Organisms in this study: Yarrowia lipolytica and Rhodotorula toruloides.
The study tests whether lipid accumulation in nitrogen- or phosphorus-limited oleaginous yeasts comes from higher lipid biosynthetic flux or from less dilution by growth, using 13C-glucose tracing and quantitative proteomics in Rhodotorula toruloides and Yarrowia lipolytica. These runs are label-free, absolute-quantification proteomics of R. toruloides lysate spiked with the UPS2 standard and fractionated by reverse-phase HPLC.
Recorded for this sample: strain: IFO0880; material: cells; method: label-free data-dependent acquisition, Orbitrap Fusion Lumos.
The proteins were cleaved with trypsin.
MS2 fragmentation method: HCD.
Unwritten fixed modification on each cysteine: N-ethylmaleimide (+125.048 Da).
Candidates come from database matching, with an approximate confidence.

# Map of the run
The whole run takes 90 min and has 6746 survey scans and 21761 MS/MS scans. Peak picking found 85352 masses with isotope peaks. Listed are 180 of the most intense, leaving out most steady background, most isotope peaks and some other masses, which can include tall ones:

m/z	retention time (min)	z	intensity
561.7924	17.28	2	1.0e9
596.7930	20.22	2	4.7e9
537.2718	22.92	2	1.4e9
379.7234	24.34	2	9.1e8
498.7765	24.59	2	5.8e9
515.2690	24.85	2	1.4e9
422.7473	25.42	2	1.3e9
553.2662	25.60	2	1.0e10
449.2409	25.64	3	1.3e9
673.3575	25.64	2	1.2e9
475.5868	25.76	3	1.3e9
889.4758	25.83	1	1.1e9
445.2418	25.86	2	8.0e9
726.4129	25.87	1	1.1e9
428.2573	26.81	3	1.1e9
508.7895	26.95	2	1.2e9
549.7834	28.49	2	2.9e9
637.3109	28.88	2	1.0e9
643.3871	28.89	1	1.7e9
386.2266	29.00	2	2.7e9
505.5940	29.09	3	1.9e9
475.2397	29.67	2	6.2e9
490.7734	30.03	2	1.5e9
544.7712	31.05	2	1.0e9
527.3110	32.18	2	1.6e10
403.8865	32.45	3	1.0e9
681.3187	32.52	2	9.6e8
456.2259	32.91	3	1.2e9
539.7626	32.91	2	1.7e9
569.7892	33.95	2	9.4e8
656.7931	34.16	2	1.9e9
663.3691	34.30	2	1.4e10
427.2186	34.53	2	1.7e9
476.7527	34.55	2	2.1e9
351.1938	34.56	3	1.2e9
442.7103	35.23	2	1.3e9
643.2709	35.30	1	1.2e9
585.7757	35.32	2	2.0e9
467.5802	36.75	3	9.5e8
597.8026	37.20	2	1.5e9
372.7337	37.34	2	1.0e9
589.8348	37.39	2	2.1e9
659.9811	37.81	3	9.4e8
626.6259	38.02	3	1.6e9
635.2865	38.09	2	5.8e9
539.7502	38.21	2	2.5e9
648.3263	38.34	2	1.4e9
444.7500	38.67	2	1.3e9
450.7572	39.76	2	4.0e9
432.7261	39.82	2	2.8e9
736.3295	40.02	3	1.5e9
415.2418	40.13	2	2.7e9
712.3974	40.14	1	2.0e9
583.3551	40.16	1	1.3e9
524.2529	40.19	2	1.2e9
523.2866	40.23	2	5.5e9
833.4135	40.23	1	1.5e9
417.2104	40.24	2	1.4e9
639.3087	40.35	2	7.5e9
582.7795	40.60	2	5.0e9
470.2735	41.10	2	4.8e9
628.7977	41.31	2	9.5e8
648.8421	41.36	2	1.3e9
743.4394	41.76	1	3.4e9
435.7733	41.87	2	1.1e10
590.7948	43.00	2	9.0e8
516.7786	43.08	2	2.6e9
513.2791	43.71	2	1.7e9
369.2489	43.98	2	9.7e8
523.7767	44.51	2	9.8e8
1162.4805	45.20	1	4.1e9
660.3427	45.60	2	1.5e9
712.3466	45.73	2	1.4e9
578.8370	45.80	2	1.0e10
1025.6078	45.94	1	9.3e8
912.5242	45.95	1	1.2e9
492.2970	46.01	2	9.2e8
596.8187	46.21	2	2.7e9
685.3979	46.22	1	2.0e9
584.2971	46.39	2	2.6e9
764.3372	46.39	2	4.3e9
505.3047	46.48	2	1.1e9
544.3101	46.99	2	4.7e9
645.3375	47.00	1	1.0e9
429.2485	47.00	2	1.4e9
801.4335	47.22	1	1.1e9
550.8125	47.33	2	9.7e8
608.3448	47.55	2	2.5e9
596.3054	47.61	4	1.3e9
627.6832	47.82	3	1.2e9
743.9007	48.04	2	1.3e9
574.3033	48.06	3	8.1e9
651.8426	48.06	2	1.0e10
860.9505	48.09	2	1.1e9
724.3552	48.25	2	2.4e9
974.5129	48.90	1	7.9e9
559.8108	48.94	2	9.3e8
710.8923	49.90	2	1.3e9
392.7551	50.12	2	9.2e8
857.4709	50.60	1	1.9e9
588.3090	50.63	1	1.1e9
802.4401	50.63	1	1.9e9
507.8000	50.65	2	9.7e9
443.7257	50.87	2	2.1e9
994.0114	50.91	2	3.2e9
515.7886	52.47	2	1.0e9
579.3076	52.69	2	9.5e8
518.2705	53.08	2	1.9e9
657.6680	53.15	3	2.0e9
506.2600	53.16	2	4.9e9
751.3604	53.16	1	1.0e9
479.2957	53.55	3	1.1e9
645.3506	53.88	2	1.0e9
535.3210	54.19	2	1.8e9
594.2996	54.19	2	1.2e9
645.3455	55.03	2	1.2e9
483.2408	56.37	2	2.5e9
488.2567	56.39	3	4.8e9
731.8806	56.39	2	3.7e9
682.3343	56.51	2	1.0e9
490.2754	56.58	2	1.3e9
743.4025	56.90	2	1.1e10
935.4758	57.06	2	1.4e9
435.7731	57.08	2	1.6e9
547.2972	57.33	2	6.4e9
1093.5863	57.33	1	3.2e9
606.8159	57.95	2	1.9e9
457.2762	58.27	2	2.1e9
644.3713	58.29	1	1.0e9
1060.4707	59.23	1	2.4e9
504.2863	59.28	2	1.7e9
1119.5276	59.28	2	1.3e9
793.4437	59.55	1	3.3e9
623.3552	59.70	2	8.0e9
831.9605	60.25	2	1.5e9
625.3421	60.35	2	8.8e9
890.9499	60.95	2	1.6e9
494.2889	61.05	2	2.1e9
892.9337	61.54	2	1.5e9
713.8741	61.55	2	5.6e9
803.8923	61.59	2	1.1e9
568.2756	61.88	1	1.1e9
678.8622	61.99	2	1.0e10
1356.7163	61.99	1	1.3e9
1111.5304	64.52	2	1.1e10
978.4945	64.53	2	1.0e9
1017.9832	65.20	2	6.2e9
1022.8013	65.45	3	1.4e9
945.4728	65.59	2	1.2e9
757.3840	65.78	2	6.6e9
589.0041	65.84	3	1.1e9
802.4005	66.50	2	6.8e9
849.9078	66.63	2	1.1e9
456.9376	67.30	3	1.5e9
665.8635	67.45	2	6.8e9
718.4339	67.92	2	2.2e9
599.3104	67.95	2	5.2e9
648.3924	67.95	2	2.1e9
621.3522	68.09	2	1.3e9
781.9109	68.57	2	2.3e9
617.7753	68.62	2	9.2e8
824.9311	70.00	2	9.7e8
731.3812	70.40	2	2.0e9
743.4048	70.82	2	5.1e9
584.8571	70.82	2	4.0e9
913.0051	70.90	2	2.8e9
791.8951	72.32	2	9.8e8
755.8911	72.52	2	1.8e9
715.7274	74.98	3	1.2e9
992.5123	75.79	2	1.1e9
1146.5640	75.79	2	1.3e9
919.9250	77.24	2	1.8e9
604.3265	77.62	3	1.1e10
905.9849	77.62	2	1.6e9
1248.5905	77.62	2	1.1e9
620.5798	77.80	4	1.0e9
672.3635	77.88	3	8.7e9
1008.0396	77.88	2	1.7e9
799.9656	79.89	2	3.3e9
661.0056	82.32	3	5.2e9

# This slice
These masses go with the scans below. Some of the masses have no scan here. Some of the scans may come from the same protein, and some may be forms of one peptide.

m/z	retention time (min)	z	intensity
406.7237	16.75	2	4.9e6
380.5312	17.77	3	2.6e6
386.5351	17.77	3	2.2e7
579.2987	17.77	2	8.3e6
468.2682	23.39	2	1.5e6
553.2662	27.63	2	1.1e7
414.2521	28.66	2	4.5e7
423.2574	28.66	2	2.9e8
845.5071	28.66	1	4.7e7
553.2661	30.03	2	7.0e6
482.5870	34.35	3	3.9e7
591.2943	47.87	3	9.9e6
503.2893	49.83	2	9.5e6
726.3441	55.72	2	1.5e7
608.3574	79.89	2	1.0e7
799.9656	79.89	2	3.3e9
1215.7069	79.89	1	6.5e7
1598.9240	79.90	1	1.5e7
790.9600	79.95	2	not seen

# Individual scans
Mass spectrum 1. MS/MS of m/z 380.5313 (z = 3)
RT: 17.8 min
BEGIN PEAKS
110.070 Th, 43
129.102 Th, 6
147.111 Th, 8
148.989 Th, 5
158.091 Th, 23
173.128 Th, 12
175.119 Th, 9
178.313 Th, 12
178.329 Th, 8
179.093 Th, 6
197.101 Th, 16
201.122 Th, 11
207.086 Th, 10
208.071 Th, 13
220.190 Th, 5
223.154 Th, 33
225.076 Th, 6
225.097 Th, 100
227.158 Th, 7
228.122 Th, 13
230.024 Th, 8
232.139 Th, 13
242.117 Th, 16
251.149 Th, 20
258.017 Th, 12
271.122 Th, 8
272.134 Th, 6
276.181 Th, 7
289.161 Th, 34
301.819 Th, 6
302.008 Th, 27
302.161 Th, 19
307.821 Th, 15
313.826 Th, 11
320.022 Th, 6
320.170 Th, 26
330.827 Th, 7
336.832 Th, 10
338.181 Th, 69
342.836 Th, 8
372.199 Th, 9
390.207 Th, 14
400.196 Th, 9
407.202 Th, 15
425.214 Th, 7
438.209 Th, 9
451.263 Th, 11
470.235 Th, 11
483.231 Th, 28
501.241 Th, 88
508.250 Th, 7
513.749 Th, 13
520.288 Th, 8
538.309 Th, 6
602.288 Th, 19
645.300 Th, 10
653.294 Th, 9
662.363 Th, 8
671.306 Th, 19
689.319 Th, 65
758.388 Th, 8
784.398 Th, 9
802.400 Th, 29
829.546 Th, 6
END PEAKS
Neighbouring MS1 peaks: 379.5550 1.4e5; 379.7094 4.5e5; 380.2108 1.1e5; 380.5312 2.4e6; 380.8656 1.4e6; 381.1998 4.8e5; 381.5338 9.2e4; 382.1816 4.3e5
Best match: LSHIST[Dehydrated]ETGGR
P(correct): 0.65
Runners-up: LSHISTE[Dehydrated]TGGR [0.20]
Localization is not certain.
Fragment annotation (first sequence):
110.070	H immonium
158.091	y1-NH3
173.128	a2
175.119	y1
197.101	int SH-CO
201.122	b2
207.086	int SH-H2O
223.154	int HI-CO
225.097	int SH
232.139	y2
251.149	int HI
272.134	y3-NH3
289.161	y3
302.161	b6-H2O++
313.826	y9+++
320.170	b3-H2O
338.181	b3
342.836	y10+++
372.199	y4-H2O
390.207	y4
425.214	int SHIS
451.263	b4
470.235	y9++
483.231	b10++
501.241	y5-H2O
513.749	y10++
520.288	b5-H2O
602.288	y6
671.306	y7-H2O
689.319	y7
784.398	y8-H2O
802.400	y8

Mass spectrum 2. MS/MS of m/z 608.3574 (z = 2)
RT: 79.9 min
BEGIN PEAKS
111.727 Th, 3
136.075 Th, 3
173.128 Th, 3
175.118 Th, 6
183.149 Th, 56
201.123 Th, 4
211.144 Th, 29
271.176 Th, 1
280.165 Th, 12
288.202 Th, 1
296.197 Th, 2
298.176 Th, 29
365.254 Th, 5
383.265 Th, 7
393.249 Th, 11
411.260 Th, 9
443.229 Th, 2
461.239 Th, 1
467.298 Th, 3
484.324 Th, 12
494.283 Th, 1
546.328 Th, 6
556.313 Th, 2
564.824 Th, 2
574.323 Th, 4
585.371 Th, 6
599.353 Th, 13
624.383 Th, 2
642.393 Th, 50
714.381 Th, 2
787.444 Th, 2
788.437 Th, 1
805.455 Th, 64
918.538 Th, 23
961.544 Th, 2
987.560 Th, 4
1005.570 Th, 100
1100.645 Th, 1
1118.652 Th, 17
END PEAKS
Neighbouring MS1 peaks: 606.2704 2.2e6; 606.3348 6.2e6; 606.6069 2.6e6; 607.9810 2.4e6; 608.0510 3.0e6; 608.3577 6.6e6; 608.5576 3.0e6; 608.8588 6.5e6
Best match: PLSLYGTPVLR
P(correct): 0.99
Fragment annotation:
136.075	Y immonium
173.128	int LS-CO
175.118	y1
183.149	a2
201.123	int LS
211.144	b2
271.176	y2-NH3
280.165	b3-H2O
288.202	y2
298.176	b3
383.265	a4
393.249	b4-H2O
411.260	b4
467.298	y4-NH3
484.324	y4
494.283	y9-H2O++
546.328	a5
556.313	b5-H2O
574.323	b5
585.371	y5
599.353	parent-H2O++
624.383	y6-H2O
642.393	y6
714.381	b7-H2O
787.444	y7-H2O
805.455	y7
918.538	y8
987.560	y9-H2O
1005.570	y9
1100.645	y10-H2O
1118.652	y10

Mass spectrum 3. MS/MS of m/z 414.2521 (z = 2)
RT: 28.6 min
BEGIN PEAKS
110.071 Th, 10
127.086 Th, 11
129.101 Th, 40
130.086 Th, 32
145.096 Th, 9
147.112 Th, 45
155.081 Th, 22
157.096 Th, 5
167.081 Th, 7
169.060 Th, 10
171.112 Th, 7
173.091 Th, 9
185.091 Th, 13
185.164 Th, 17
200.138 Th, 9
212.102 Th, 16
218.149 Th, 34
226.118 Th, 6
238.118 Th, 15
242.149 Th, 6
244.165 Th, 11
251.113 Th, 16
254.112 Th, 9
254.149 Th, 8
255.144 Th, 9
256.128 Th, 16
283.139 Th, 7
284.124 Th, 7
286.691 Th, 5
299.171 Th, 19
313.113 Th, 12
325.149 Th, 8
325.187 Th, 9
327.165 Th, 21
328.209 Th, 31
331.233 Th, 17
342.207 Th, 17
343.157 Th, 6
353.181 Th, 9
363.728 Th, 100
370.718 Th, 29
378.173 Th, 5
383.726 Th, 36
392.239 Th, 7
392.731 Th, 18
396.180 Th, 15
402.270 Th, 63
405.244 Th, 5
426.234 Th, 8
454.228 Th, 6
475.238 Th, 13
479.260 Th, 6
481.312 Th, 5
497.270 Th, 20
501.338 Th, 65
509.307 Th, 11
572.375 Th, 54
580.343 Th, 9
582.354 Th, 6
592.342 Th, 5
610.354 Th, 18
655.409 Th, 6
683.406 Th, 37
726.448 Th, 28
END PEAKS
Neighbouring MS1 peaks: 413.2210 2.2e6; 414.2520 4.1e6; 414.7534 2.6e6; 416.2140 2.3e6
Best match: TAT[Dehydrated]AVALAK
P(correct): 0.85
Fragment annotation:
129.101	y1-H2O
130.086	y1-NH3
145.096	a2
147.112	y1
155.081	b2-H2O
171.112	int AV
173.091	b2
200.138	y2-H2O
218.149	y2
226.118	int AT[Dehydrated]A
238.118	b3-H2O
242.149	int AVA
254.149	int T[Dehydrated]AV
256.128	b3
286.691	y6++
299.171	a4
325.187	int AT[Dehydrated]AV
327.165	b4
328.209	y7++
331.233	y3
363.728	y8++
402.270	y4
405.244	parent-H2O++
426.234	b5
479.260	b6-H2O
497.270	b6
501.338	y5
572.375	y6
592.342	b7-H2O
610.354	b7
655.409	y7
726.448	y8

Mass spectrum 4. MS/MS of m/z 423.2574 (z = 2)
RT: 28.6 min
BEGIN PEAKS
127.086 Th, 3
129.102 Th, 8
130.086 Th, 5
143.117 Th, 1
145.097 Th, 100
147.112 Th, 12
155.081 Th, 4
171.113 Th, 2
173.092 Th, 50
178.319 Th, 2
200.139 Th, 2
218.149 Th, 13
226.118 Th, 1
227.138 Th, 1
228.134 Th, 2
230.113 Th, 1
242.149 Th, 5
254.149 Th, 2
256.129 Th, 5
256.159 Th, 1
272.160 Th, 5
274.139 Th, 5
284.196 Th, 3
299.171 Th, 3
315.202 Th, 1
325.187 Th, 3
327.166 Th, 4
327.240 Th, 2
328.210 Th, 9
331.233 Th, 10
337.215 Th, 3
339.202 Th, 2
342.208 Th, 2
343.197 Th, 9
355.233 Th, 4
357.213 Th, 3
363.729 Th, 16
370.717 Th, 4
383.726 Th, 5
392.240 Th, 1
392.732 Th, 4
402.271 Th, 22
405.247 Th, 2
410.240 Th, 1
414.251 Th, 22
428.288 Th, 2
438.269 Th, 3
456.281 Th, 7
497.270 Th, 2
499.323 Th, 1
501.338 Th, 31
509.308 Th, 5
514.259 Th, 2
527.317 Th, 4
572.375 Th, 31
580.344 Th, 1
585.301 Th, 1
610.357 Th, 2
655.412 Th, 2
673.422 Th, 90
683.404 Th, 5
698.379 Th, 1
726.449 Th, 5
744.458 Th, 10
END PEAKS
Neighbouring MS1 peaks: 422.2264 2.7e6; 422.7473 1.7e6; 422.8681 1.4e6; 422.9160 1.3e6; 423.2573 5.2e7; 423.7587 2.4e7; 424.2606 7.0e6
Compared with scan 3, this peptide measures about 18.01 Da heavier. Recurring here: that scan's b2, y1, y2, y3, y4, y5 and y6. Shifted by that mass, divided by the ion's charge: scan 3's b3 to 274.139, y7 to 673.422, y7++ to 337.215, y8 to 744.458.
Best match: TATAVALAK
P(correct): 0.99
Fragment annotation:
129.102	y1-H2O
130.086	y1-NH3
143.117	int AV-CO
145.097	a2
147.112	y1
155.081	b2-H2O
171.113	int AV
173.092	b2
200.139	y2-H2O
218.149	y2
242.149	int AVA
254.149	int TAV-H2O
256.129	b3-H2O
272.160	int TAV
274.139	b3
284.196	int VAL
327.166	b4-H2O
328.210	y7-H2O++
331.233	y3
337.215	y7++
343.197	int ATAV
355.233	int AVAL
363.729	y8-H2O++
402.271	y4
414.251	parent-H2O++
497.270	b6-H2O
501.338	y5
572.375	y6
610.357	b7-H2O
655.412	y7-H2O
673.422	y7
726.449	y8-H2O
744.458	y8

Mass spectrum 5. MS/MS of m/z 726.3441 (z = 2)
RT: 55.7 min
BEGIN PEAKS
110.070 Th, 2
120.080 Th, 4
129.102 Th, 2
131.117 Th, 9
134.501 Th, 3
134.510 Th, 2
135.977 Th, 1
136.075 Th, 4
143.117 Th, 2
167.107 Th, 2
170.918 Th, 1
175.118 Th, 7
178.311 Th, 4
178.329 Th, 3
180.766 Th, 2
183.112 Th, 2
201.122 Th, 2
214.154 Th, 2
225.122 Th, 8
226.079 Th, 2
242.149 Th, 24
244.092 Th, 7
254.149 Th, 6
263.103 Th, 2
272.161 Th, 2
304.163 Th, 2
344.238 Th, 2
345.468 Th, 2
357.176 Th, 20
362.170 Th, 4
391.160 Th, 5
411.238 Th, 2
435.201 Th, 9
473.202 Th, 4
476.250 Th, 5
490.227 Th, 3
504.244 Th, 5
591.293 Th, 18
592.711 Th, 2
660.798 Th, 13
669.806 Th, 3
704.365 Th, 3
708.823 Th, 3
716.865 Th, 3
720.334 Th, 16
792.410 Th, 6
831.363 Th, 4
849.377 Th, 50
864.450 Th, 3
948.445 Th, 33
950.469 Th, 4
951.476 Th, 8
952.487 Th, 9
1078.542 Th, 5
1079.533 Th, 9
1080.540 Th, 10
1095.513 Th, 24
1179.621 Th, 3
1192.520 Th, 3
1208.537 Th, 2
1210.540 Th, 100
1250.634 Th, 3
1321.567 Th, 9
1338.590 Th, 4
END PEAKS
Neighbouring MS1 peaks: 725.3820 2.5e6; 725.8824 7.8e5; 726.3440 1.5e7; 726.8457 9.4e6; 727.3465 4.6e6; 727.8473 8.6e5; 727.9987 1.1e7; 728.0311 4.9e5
Best match: IQDFVEEGVMER
P(correct): 0.99
Fragment annotation:
120.080	F immonium
175.118	y1
214.154	a2
225.122	b2-NH3
242.149	b2
244.092	int QD
263.103	int DF
304.163	y2
357.176	b3
362.170	int DFV
391.160	int QDF
435.201	y3
476.250	a4
490.227	int QDFV
504.244	b4
591.293	y5
660.798	y11-H2O++
669.806	y11++
720.334	y6
831.363	y7-H2O
849.377	y7
948.445	y8
1095.513	y9
1192.520	y10-H2O
1210.540	y10
1321.567	y11-NH3
1338.590	y11

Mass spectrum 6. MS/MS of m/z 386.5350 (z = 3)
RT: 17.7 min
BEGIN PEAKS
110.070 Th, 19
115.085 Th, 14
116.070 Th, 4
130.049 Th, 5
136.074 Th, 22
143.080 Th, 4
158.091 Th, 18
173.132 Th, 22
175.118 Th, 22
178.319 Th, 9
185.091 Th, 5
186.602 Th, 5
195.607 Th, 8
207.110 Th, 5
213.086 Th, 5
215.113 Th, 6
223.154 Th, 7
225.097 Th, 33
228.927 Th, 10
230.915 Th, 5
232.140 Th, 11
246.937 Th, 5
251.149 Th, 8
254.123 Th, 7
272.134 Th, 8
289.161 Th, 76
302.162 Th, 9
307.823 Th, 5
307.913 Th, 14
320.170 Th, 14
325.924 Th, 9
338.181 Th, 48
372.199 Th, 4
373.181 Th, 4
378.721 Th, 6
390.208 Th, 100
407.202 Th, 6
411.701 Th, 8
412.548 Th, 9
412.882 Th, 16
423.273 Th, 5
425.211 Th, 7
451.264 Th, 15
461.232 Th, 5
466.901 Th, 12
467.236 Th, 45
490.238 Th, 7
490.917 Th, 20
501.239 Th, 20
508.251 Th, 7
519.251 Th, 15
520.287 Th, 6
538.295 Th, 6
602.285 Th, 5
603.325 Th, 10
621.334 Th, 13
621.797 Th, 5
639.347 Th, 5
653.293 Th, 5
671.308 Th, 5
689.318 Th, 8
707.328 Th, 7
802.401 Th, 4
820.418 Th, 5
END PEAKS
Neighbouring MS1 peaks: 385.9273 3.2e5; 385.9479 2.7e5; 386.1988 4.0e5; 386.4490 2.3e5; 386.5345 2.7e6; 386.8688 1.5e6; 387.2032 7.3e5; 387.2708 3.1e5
Best match: LSHISTETGGR
P(correct): 0.99
Fragment annotation:
110.070	H immonium
158.091	y1-NH3
175.118	y1
186.602	y4-H2O++
195.607	y4++
215.113	y2-NH3
223.154	int HI-CO
225.097	int SH
232.140	y2
251.149	int HI
272.134	y3-NH3
289.161	y3
320.170	b3-H2O
338.181	b3
372.199	y4-H2O
373.181	y4-NH3
390.208	y4
423.273	a4
425.211	int SHIS
451.264	b4
501.239	y5-H2O
519.251	y5
520.287	b5-H2O
538.295	b5
602.285	y6-H2O
621.334	b6-H2O
639.347	b6
689.318	y7-H2O
707.328	y7
802.401	y8-H2O
820.418	y8

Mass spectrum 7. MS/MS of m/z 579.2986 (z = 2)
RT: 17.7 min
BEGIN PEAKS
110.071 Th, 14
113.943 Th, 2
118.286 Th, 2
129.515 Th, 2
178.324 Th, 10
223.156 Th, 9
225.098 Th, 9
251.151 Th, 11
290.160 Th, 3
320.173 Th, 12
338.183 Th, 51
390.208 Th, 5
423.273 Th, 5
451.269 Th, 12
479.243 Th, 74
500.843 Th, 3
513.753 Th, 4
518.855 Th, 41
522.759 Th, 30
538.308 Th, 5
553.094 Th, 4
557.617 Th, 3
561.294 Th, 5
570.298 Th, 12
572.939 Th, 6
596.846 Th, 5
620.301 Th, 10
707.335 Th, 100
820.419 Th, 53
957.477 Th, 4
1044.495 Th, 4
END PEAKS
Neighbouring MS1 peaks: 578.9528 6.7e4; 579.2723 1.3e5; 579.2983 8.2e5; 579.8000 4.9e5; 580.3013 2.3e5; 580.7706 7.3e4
The same neutral mass as scan 6, at another charge and at about the same time. Recurring here: that scan's b3, b4, y4, y7 and y8.
Best match: LSHISTETGGR
P(correct): 0.99
Fragment annotation:
110.071	H immonium
223.156	int HI-CO
225.098	int SH
251.151	int HI
320.173	b6++
338.183	b3
390.208	y4
423.273	a4
451.269	b4
479.243	y9++
513.753	y10-H2O++
522.759	y10++
570.298	parent-H2O++
620.301	y6
707.335	y7
820.419	y8
957.477	y9

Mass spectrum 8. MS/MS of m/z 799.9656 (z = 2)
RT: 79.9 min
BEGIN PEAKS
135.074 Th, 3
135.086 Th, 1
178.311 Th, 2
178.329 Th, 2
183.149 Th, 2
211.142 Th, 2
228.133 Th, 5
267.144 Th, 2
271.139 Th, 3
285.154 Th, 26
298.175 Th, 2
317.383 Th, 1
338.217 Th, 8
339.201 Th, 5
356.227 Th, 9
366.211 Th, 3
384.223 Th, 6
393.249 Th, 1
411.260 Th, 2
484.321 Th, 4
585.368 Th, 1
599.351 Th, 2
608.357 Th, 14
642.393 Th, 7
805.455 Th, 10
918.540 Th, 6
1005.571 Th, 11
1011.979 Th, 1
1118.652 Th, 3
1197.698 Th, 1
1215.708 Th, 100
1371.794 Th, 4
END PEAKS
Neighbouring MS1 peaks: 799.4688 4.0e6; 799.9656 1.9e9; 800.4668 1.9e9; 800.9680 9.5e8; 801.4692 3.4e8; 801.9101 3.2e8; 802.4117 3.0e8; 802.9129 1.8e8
Compared with scan 2, the neutral mass is about 383.22 Da heavier. The two peak together, so the shorter may have broken off the longer in the ion source. Recurring here: that scan's y4, y5, y6, y7, y8, y9 and y10.
Best match: INGVPLSLYGTPVLR
P(correct): 0.99
Fragment annotation:
183.149	int PL-CO
211.142	int PL
228.133	b2
267.144	b3-H2O
271.139	int NGV
285.154	b3
298.175	int PLS
356.227	a4
366.211	b4-H2O
384.223	b4
411.260	int PLSL
484.321	y4
585.368	y5
599.351	y11-H2O++
608.357	y11++
642.393	y6
805.455	y7
918.540	y8
1005.571	y9
1118.652	y10
1197.698	y11-H2O
1215.708	y11
1371.794	y13

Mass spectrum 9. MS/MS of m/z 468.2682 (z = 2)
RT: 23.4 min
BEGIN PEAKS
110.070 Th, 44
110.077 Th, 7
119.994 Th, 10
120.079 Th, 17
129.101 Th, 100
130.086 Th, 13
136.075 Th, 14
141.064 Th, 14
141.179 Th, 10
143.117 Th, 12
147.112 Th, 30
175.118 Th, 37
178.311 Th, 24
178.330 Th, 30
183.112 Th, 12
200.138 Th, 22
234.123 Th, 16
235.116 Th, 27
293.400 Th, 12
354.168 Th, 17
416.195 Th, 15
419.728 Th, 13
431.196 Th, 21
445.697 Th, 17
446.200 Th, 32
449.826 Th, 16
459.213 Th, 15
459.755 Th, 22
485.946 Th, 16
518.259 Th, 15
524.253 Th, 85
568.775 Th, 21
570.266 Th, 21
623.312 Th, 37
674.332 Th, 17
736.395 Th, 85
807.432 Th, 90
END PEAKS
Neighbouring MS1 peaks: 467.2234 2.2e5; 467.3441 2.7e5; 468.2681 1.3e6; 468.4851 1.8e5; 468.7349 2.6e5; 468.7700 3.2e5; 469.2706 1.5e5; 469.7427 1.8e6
Best match: KALVAYDR
P(correct): 0.99
Fragment annotation:
136.075	Y immonium
175.118	y1
183.112	b2-NH3
200.138	b2
459.755	parent-NH3++
623.312	y5
736.395	y6
807.432	y7

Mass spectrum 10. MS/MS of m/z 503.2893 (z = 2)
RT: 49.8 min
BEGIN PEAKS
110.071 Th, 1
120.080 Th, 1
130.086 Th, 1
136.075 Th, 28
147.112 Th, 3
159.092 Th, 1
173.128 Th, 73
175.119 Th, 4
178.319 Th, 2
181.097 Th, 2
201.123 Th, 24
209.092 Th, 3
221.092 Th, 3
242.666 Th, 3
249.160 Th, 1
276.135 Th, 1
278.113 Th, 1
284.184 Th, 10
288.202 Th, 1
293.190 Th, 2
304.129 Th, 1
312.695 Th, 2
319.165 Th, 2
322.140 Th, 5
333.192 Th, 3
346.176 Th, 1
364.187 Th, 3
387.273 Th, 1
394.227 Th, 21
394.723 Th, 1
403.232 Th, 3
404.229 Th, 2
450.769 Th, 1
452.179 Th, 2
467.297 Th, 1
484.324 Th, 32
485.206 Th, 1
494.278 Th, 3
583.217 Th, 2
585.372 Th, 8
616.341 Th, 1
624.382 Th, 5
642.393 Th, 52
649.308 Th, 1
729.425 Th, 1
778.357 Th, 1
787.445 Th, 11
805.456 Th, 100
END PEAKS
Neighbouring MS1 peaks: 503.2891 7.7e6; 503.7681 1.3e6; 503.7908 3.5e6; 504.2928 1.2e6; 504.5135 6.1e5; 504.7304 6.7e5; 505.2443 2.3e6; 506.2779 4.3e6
Compared with scan 2, the neutral mass is about 210.14 Da lighter. Shared peaks include that scan's y1, y2, y4, y5, y6 and y7. Shifted by that mass: scan 2's b4 to 201.123 (b2 here), b5 to 364.187 (b3 here).
Best match: SLYGTPVLR
P(correct): 0.99
Fragment annotation:
136.075	Y immonium
173.128	a2
175.119	y1
201.123	b2
221.092	int YG
242.666	y4++
284.184	y5-H2O++
288.202	y2
293.190	y5++
304.129	int YGT-H2O
312.695	y6-H2O++
322.140	int YGT
346.176	b3-H2O
364.187	b3
387.273	y3
394.227	y7-H2O++
394.723	y7-NH3++
403.232	y7++
450.769	y8-H2O++
467.297	y4-NH3
484.324	y4
585.372	y5
624.382	y6-H2O
642.393	y6
787.445	y7-H2O
805.456	y7

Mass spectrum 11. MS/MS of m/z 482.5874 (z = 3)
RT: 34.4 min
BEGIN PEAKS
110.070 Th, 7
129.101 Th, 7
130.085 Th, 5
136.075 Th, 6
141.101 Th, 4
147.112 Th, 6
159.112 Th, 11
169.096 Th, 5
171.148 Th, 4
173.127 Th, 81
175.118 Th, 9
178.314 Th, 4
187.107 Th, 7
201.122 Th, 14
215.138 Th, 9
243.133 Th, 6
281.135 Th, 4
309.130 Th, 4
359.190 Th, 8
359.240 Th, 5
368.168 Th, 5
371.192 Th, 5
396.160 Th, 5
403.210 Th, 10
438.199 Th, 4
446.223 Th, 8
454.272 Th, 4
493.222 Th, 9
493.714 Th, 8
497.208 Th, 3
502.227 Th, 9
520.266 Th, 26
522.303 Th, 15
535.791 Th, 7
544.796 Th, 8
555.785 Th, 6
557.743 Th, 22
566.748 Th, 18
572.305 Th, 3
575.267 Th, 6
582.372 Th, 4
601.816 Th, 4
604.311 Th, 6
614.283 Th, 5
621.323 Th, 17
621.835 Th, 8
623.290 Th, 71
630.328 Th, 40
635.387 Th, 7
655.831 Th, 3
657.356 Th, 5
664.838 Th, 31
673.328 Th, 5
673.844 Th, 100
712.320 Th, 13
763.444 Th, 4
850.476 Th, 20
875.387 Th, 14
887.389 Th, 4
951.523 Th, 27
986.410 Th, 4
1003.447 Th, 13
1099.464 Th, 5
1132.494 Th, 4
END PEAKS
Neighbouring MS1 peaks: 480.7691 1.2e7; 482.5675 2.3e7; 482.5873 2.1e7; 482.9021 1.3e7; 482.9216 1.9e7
Best match: VSGGGHTSQLYALR
P(correct): 0.99
Fragment annotation:
110.070	H immonium
136.075	Y immonium
159.112	a2
169.096	b2-H2O
175.118	y1
187.107	b2
309.130	int GGGH
359.240	y3
522.303	y4
535.791	y9-H2O++
544.796	y9++
601.816	y11++
621.323	y12-H2O++
630.328	y12++
635.387	y5
664.838	y13-H2O++
673.844	y13++
763.444	y6
850.476	y7
951.523	y8

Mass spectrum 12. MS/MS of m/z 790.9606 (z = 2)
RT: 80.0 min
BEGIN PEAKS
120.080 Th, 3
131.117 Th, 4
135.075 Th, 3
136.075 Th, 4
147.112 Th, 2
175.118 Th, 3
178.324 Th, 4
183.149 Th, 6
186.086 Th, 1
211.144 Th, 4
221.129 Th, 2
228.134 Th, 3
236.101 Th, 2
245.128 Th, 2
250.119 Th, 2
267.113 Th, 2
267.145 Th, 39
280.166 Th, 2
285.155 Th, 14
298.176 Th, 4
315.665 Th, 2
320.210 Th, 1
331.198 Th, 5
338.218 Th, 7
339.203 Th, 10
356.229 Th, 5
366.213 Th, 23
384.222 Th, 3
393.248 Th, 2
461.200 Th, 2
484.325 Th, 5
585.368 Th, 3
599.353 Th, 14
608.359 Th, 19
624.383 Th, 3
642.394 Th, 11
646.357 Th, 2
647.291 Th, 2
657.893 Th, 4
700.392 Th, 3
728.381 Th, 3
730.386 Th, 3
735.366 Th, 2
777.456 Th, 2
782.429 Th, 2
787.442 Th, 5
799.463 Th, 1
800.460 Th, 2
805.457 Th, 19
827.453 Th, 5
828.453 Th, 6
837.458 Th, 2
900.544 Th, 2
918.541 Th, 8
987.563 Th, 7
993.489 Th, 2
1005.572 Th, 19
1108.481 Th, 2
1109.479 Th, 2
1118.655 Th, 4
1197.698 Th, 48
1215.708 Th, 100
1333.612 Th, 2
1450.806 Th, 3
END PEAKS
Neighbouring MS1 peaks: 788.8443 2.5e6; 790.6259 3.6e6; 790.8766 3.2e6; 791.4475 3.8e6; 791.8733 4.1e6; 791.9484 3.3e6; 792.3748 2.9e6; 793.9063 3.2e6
Best match: not identified

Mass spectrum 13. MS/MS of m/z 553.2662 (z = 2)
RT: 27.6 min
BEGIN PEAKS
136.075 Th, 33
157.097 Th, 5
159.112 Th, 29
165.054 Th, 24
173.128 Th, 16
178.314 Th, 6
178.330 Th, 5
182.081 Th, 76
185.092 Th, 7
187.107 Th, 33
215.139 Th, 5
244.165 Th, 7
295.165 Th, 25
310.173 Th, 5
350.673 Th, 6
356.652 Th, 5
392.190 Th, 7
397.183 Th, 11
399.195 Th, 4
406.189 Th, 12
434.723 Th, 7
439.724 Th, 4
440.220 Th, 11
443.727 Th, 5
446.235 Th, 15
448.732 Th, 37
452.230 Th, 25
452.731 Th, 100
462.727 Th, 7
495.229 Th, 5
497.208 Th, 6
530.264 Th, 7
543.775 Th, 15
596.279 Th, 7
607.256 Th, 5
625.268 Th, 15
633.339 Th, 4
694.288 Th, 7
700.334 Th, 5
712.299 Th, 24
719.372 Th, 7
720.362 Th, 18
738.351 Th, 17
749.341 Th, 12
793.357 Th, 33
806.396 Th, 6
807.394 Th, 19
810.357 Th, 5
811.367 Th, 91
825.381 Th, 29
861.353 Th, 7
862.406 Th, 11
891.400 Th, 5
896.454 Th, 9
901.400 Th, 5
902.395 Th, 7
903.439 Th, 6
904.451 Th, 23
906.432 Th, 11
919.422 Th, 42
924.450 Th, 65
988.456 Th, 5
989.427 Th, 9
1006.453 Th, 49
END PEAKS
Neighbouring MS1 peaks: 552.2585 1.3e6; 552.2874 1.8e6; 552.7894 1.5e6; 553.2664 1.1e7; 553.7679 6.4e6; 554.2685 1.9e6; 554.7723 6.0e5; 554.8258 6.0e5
Relative to scan 11, the neutral mass is about 340.22 Da lighter. Shared peaks include scan 11's b2. Shifted by that mass: that scan's y4 to 182.081 (y1 here), y5 to 295.165 (y2 here).
Best match: VSGGGHTSQLY
P(correct): 0.99
Fragment annotation:
136.075	Y immonium
159.112	a2
182.081	y1
187.107	b2
295.165	y2
397.183	b9-H2O++
406.189	b9++
462.727	b10++
495.229	b6
596.279	b7
793.357	b9-H2O
811.367	b9
862.406	y8
896.454	a10
902.395	y9-NH3
906.432	b10-H2O
919.422	y9
924.450	b10
989.427	y10-NH3
1006.453	y10

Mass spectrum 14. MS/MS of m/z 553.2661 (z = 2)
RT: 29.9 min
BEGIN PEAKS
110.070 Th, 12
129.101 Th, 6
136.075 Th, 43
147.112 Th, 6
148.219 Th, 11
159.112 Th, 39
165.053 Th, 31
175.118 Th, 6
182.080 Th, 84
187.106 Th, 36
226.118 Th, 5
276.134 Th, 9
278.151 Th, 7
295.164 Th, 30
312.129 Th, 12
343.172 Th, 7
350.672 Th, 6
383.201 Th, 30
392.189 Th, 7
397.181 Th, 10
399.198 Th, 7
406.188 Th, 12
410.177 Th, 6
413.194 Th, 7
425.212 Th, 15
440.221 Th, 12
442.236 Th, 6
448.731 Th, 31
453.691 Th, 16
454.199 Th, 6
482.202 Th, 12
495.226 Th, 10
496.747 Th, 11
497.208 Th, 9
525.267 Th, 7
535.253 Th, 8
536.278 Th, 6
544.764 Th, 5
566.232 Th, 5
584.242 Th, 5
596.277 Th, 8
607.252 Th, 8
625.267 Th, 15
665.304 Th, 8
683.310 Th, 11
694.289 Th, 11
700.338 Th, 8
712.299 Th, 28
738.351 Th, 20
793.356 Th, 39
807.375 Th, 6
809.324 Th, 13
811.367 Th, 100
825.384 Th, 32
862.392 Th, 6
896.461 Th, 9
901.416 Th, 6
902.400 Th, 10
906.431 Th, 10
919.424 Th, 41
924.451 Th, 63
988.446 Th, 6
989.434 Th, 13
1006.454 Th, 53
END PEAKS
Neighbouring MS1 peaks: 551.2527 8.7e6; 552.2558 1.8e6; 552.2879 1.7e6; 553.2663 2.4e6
Same precursor as scan 13, but 2 min later. The peaks in common include that scan's b9, b9++, b10, y1, y2, y8, y9 and y10.
Best match: VSGGGHTSQLY
P(correct): 0.99
Fragment annotation:
110.070	H immonium
136.075	Y immonium
159.112	a2
182.080	y1
187.106	b2
226.118	b3-H2O
295.164	y2
397.181	b9-H2O++
406.188	b9++
454.199	int HTSQ
495.226	b6
596.277	b7
665.304	b8-H2O
683.310	b8
793.356	b9-H2O
811.367	b9
862.392	y8
896.461	a10
901.416	y9-H2O
902.400	y9-NH3
906.431	b10-H2O
919.424	y9
924.451	b10
988.446	y10-H2O
989.434	y10-NH3
1006.454	y10

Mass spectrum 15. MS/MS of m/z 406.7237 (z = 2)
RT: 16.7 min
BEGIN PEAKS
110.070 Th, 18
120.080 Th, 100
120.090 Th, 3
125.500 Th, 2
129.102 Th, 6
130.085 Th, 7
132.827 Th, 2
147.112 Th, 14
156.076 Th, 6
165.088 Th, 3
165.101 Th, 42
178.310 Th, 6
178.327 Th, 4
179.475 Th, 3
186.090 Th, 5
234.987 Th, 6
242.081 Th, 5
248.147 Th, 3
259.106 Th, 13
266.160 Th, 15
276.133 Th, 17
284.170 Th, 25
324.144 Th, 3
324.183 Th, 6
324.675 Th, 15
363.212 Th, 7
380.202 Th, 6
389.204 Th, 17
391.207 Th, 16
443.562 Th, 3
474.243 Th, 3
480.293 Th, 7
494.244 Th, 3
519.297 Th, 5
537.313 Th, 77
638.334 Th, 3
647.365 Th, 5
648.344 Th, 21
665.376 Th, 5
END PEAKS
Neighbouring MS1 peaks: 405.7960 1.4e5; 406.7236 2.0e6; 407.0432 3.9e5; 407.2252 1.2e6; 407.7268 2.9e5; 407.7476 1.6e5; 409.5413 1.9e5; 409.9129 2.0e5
Best match: FQGPVHK
P(correct): 0.99
Fragment annotation:
110.070	H immonium
120.080	F immonium
129.102	y1-H2O
130.085	y1-NH3
147.112	y1
259.106	b2-NH3
266.160	y2-H2O
276.133	b2
284.170	y2
324.675	y6-NH3++
391.207	int GPVH
480.293	y4
537.313	y5
648.344	y6-NH3
665.376	y6

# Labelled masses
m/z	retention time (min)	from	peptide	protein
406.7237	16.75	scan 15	FQGPVHK	Proteophosphoglycan ppg4 (A0A0K3CJA1)
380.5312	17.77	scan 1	LSHIST[Dehydrated]ETGGR (site uncertain)	Proteophosphoglycan ppg4 (A0A0K3CJA1)
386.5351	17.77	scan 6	LSHISTETGGR	Proteophosphoglycan ppg4 (A0A0K3CJA1)
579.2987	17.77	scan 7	LSHISTETGGR	Proteophosphoglycan ppg4 (A0A0K3CJA1)
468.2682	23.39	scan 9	KALVAYDR	RHTO0S22e00452g1_1 (A0A061BHV9)
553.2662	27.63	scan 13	VSGGGHTSQLY	RHTO0S22e00452g1_1 (A0A061BHV9)
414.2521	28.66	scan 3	TAT[Dehydrated]AVALAK	RHTO0S22e00452g1_1 (A0A061BHV9)
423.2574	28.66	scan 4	TATAVALAK	RHTO0S22e00452g1_1 (A0A061BHV9)
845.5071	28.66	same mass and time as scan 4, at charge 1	TATAVALAK	RHTO0S22e00452g1_1 (A0A061BHV9)
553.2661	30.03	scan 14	VSGGGHTSQLY	RHTO0S22e00452g1_1 (A0A061BHV9)
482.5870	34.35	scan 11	VSGGGHTSQLYALR	RHTO0S22e00452g1_1 (A0A061BHV9)
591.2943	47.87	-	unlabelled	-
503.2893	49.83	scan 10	SLYGTPVLR	RHTO0S22e00452g1_1 (A0A061BHV9)
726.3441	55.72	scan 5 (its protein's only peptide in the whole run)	IQDFVEEGVMER	BY PROTMAP: gi|647399005|emb|CDR43369.1| RHTO0S08e00826g1_1 [Rhodosporidium toruloides] (A0A0K3CAW2) (rests on one peptide)
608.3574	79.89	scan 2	PLSLYGTPVLR	RHTO0S22e00452g1_1 (A0A061BHV9)
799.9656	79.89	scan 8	INGVPLSLYGTPVLR	RHTO0S22e00452g1_1 (A0A061BHV9)
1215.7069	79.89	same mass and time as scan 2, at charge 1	PLSLYGTPVLR	RHTO0S22e00452g1_1 (A0A061BHV9)
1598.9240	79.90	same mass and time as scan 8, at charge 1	INGVPLSLYGTPVLR	RHTO0S22e00452g1_1 (A0A061BHV9)
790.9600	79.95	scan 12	unlabelled	-

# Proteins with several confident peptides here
- Scans 1, 6, 7 and 15: 2 peptides of Proteophosphoglycan ppg4 (FGENESH: predicted gene_6.49, A0A0K3CJA1). These scans cover residues 94-104 and 142-148 of its 606 residues.
- Scans 2, 3, 4, 8, 9, 10, 11, 13 and 14: 7 peptides of RHTO0S22e00452g1_1 (RHTO0S_22e00452g, A0A061BHV9). These scans cover residues 15-23, 31-45, 78-91 and 116-123 of its 152 residues.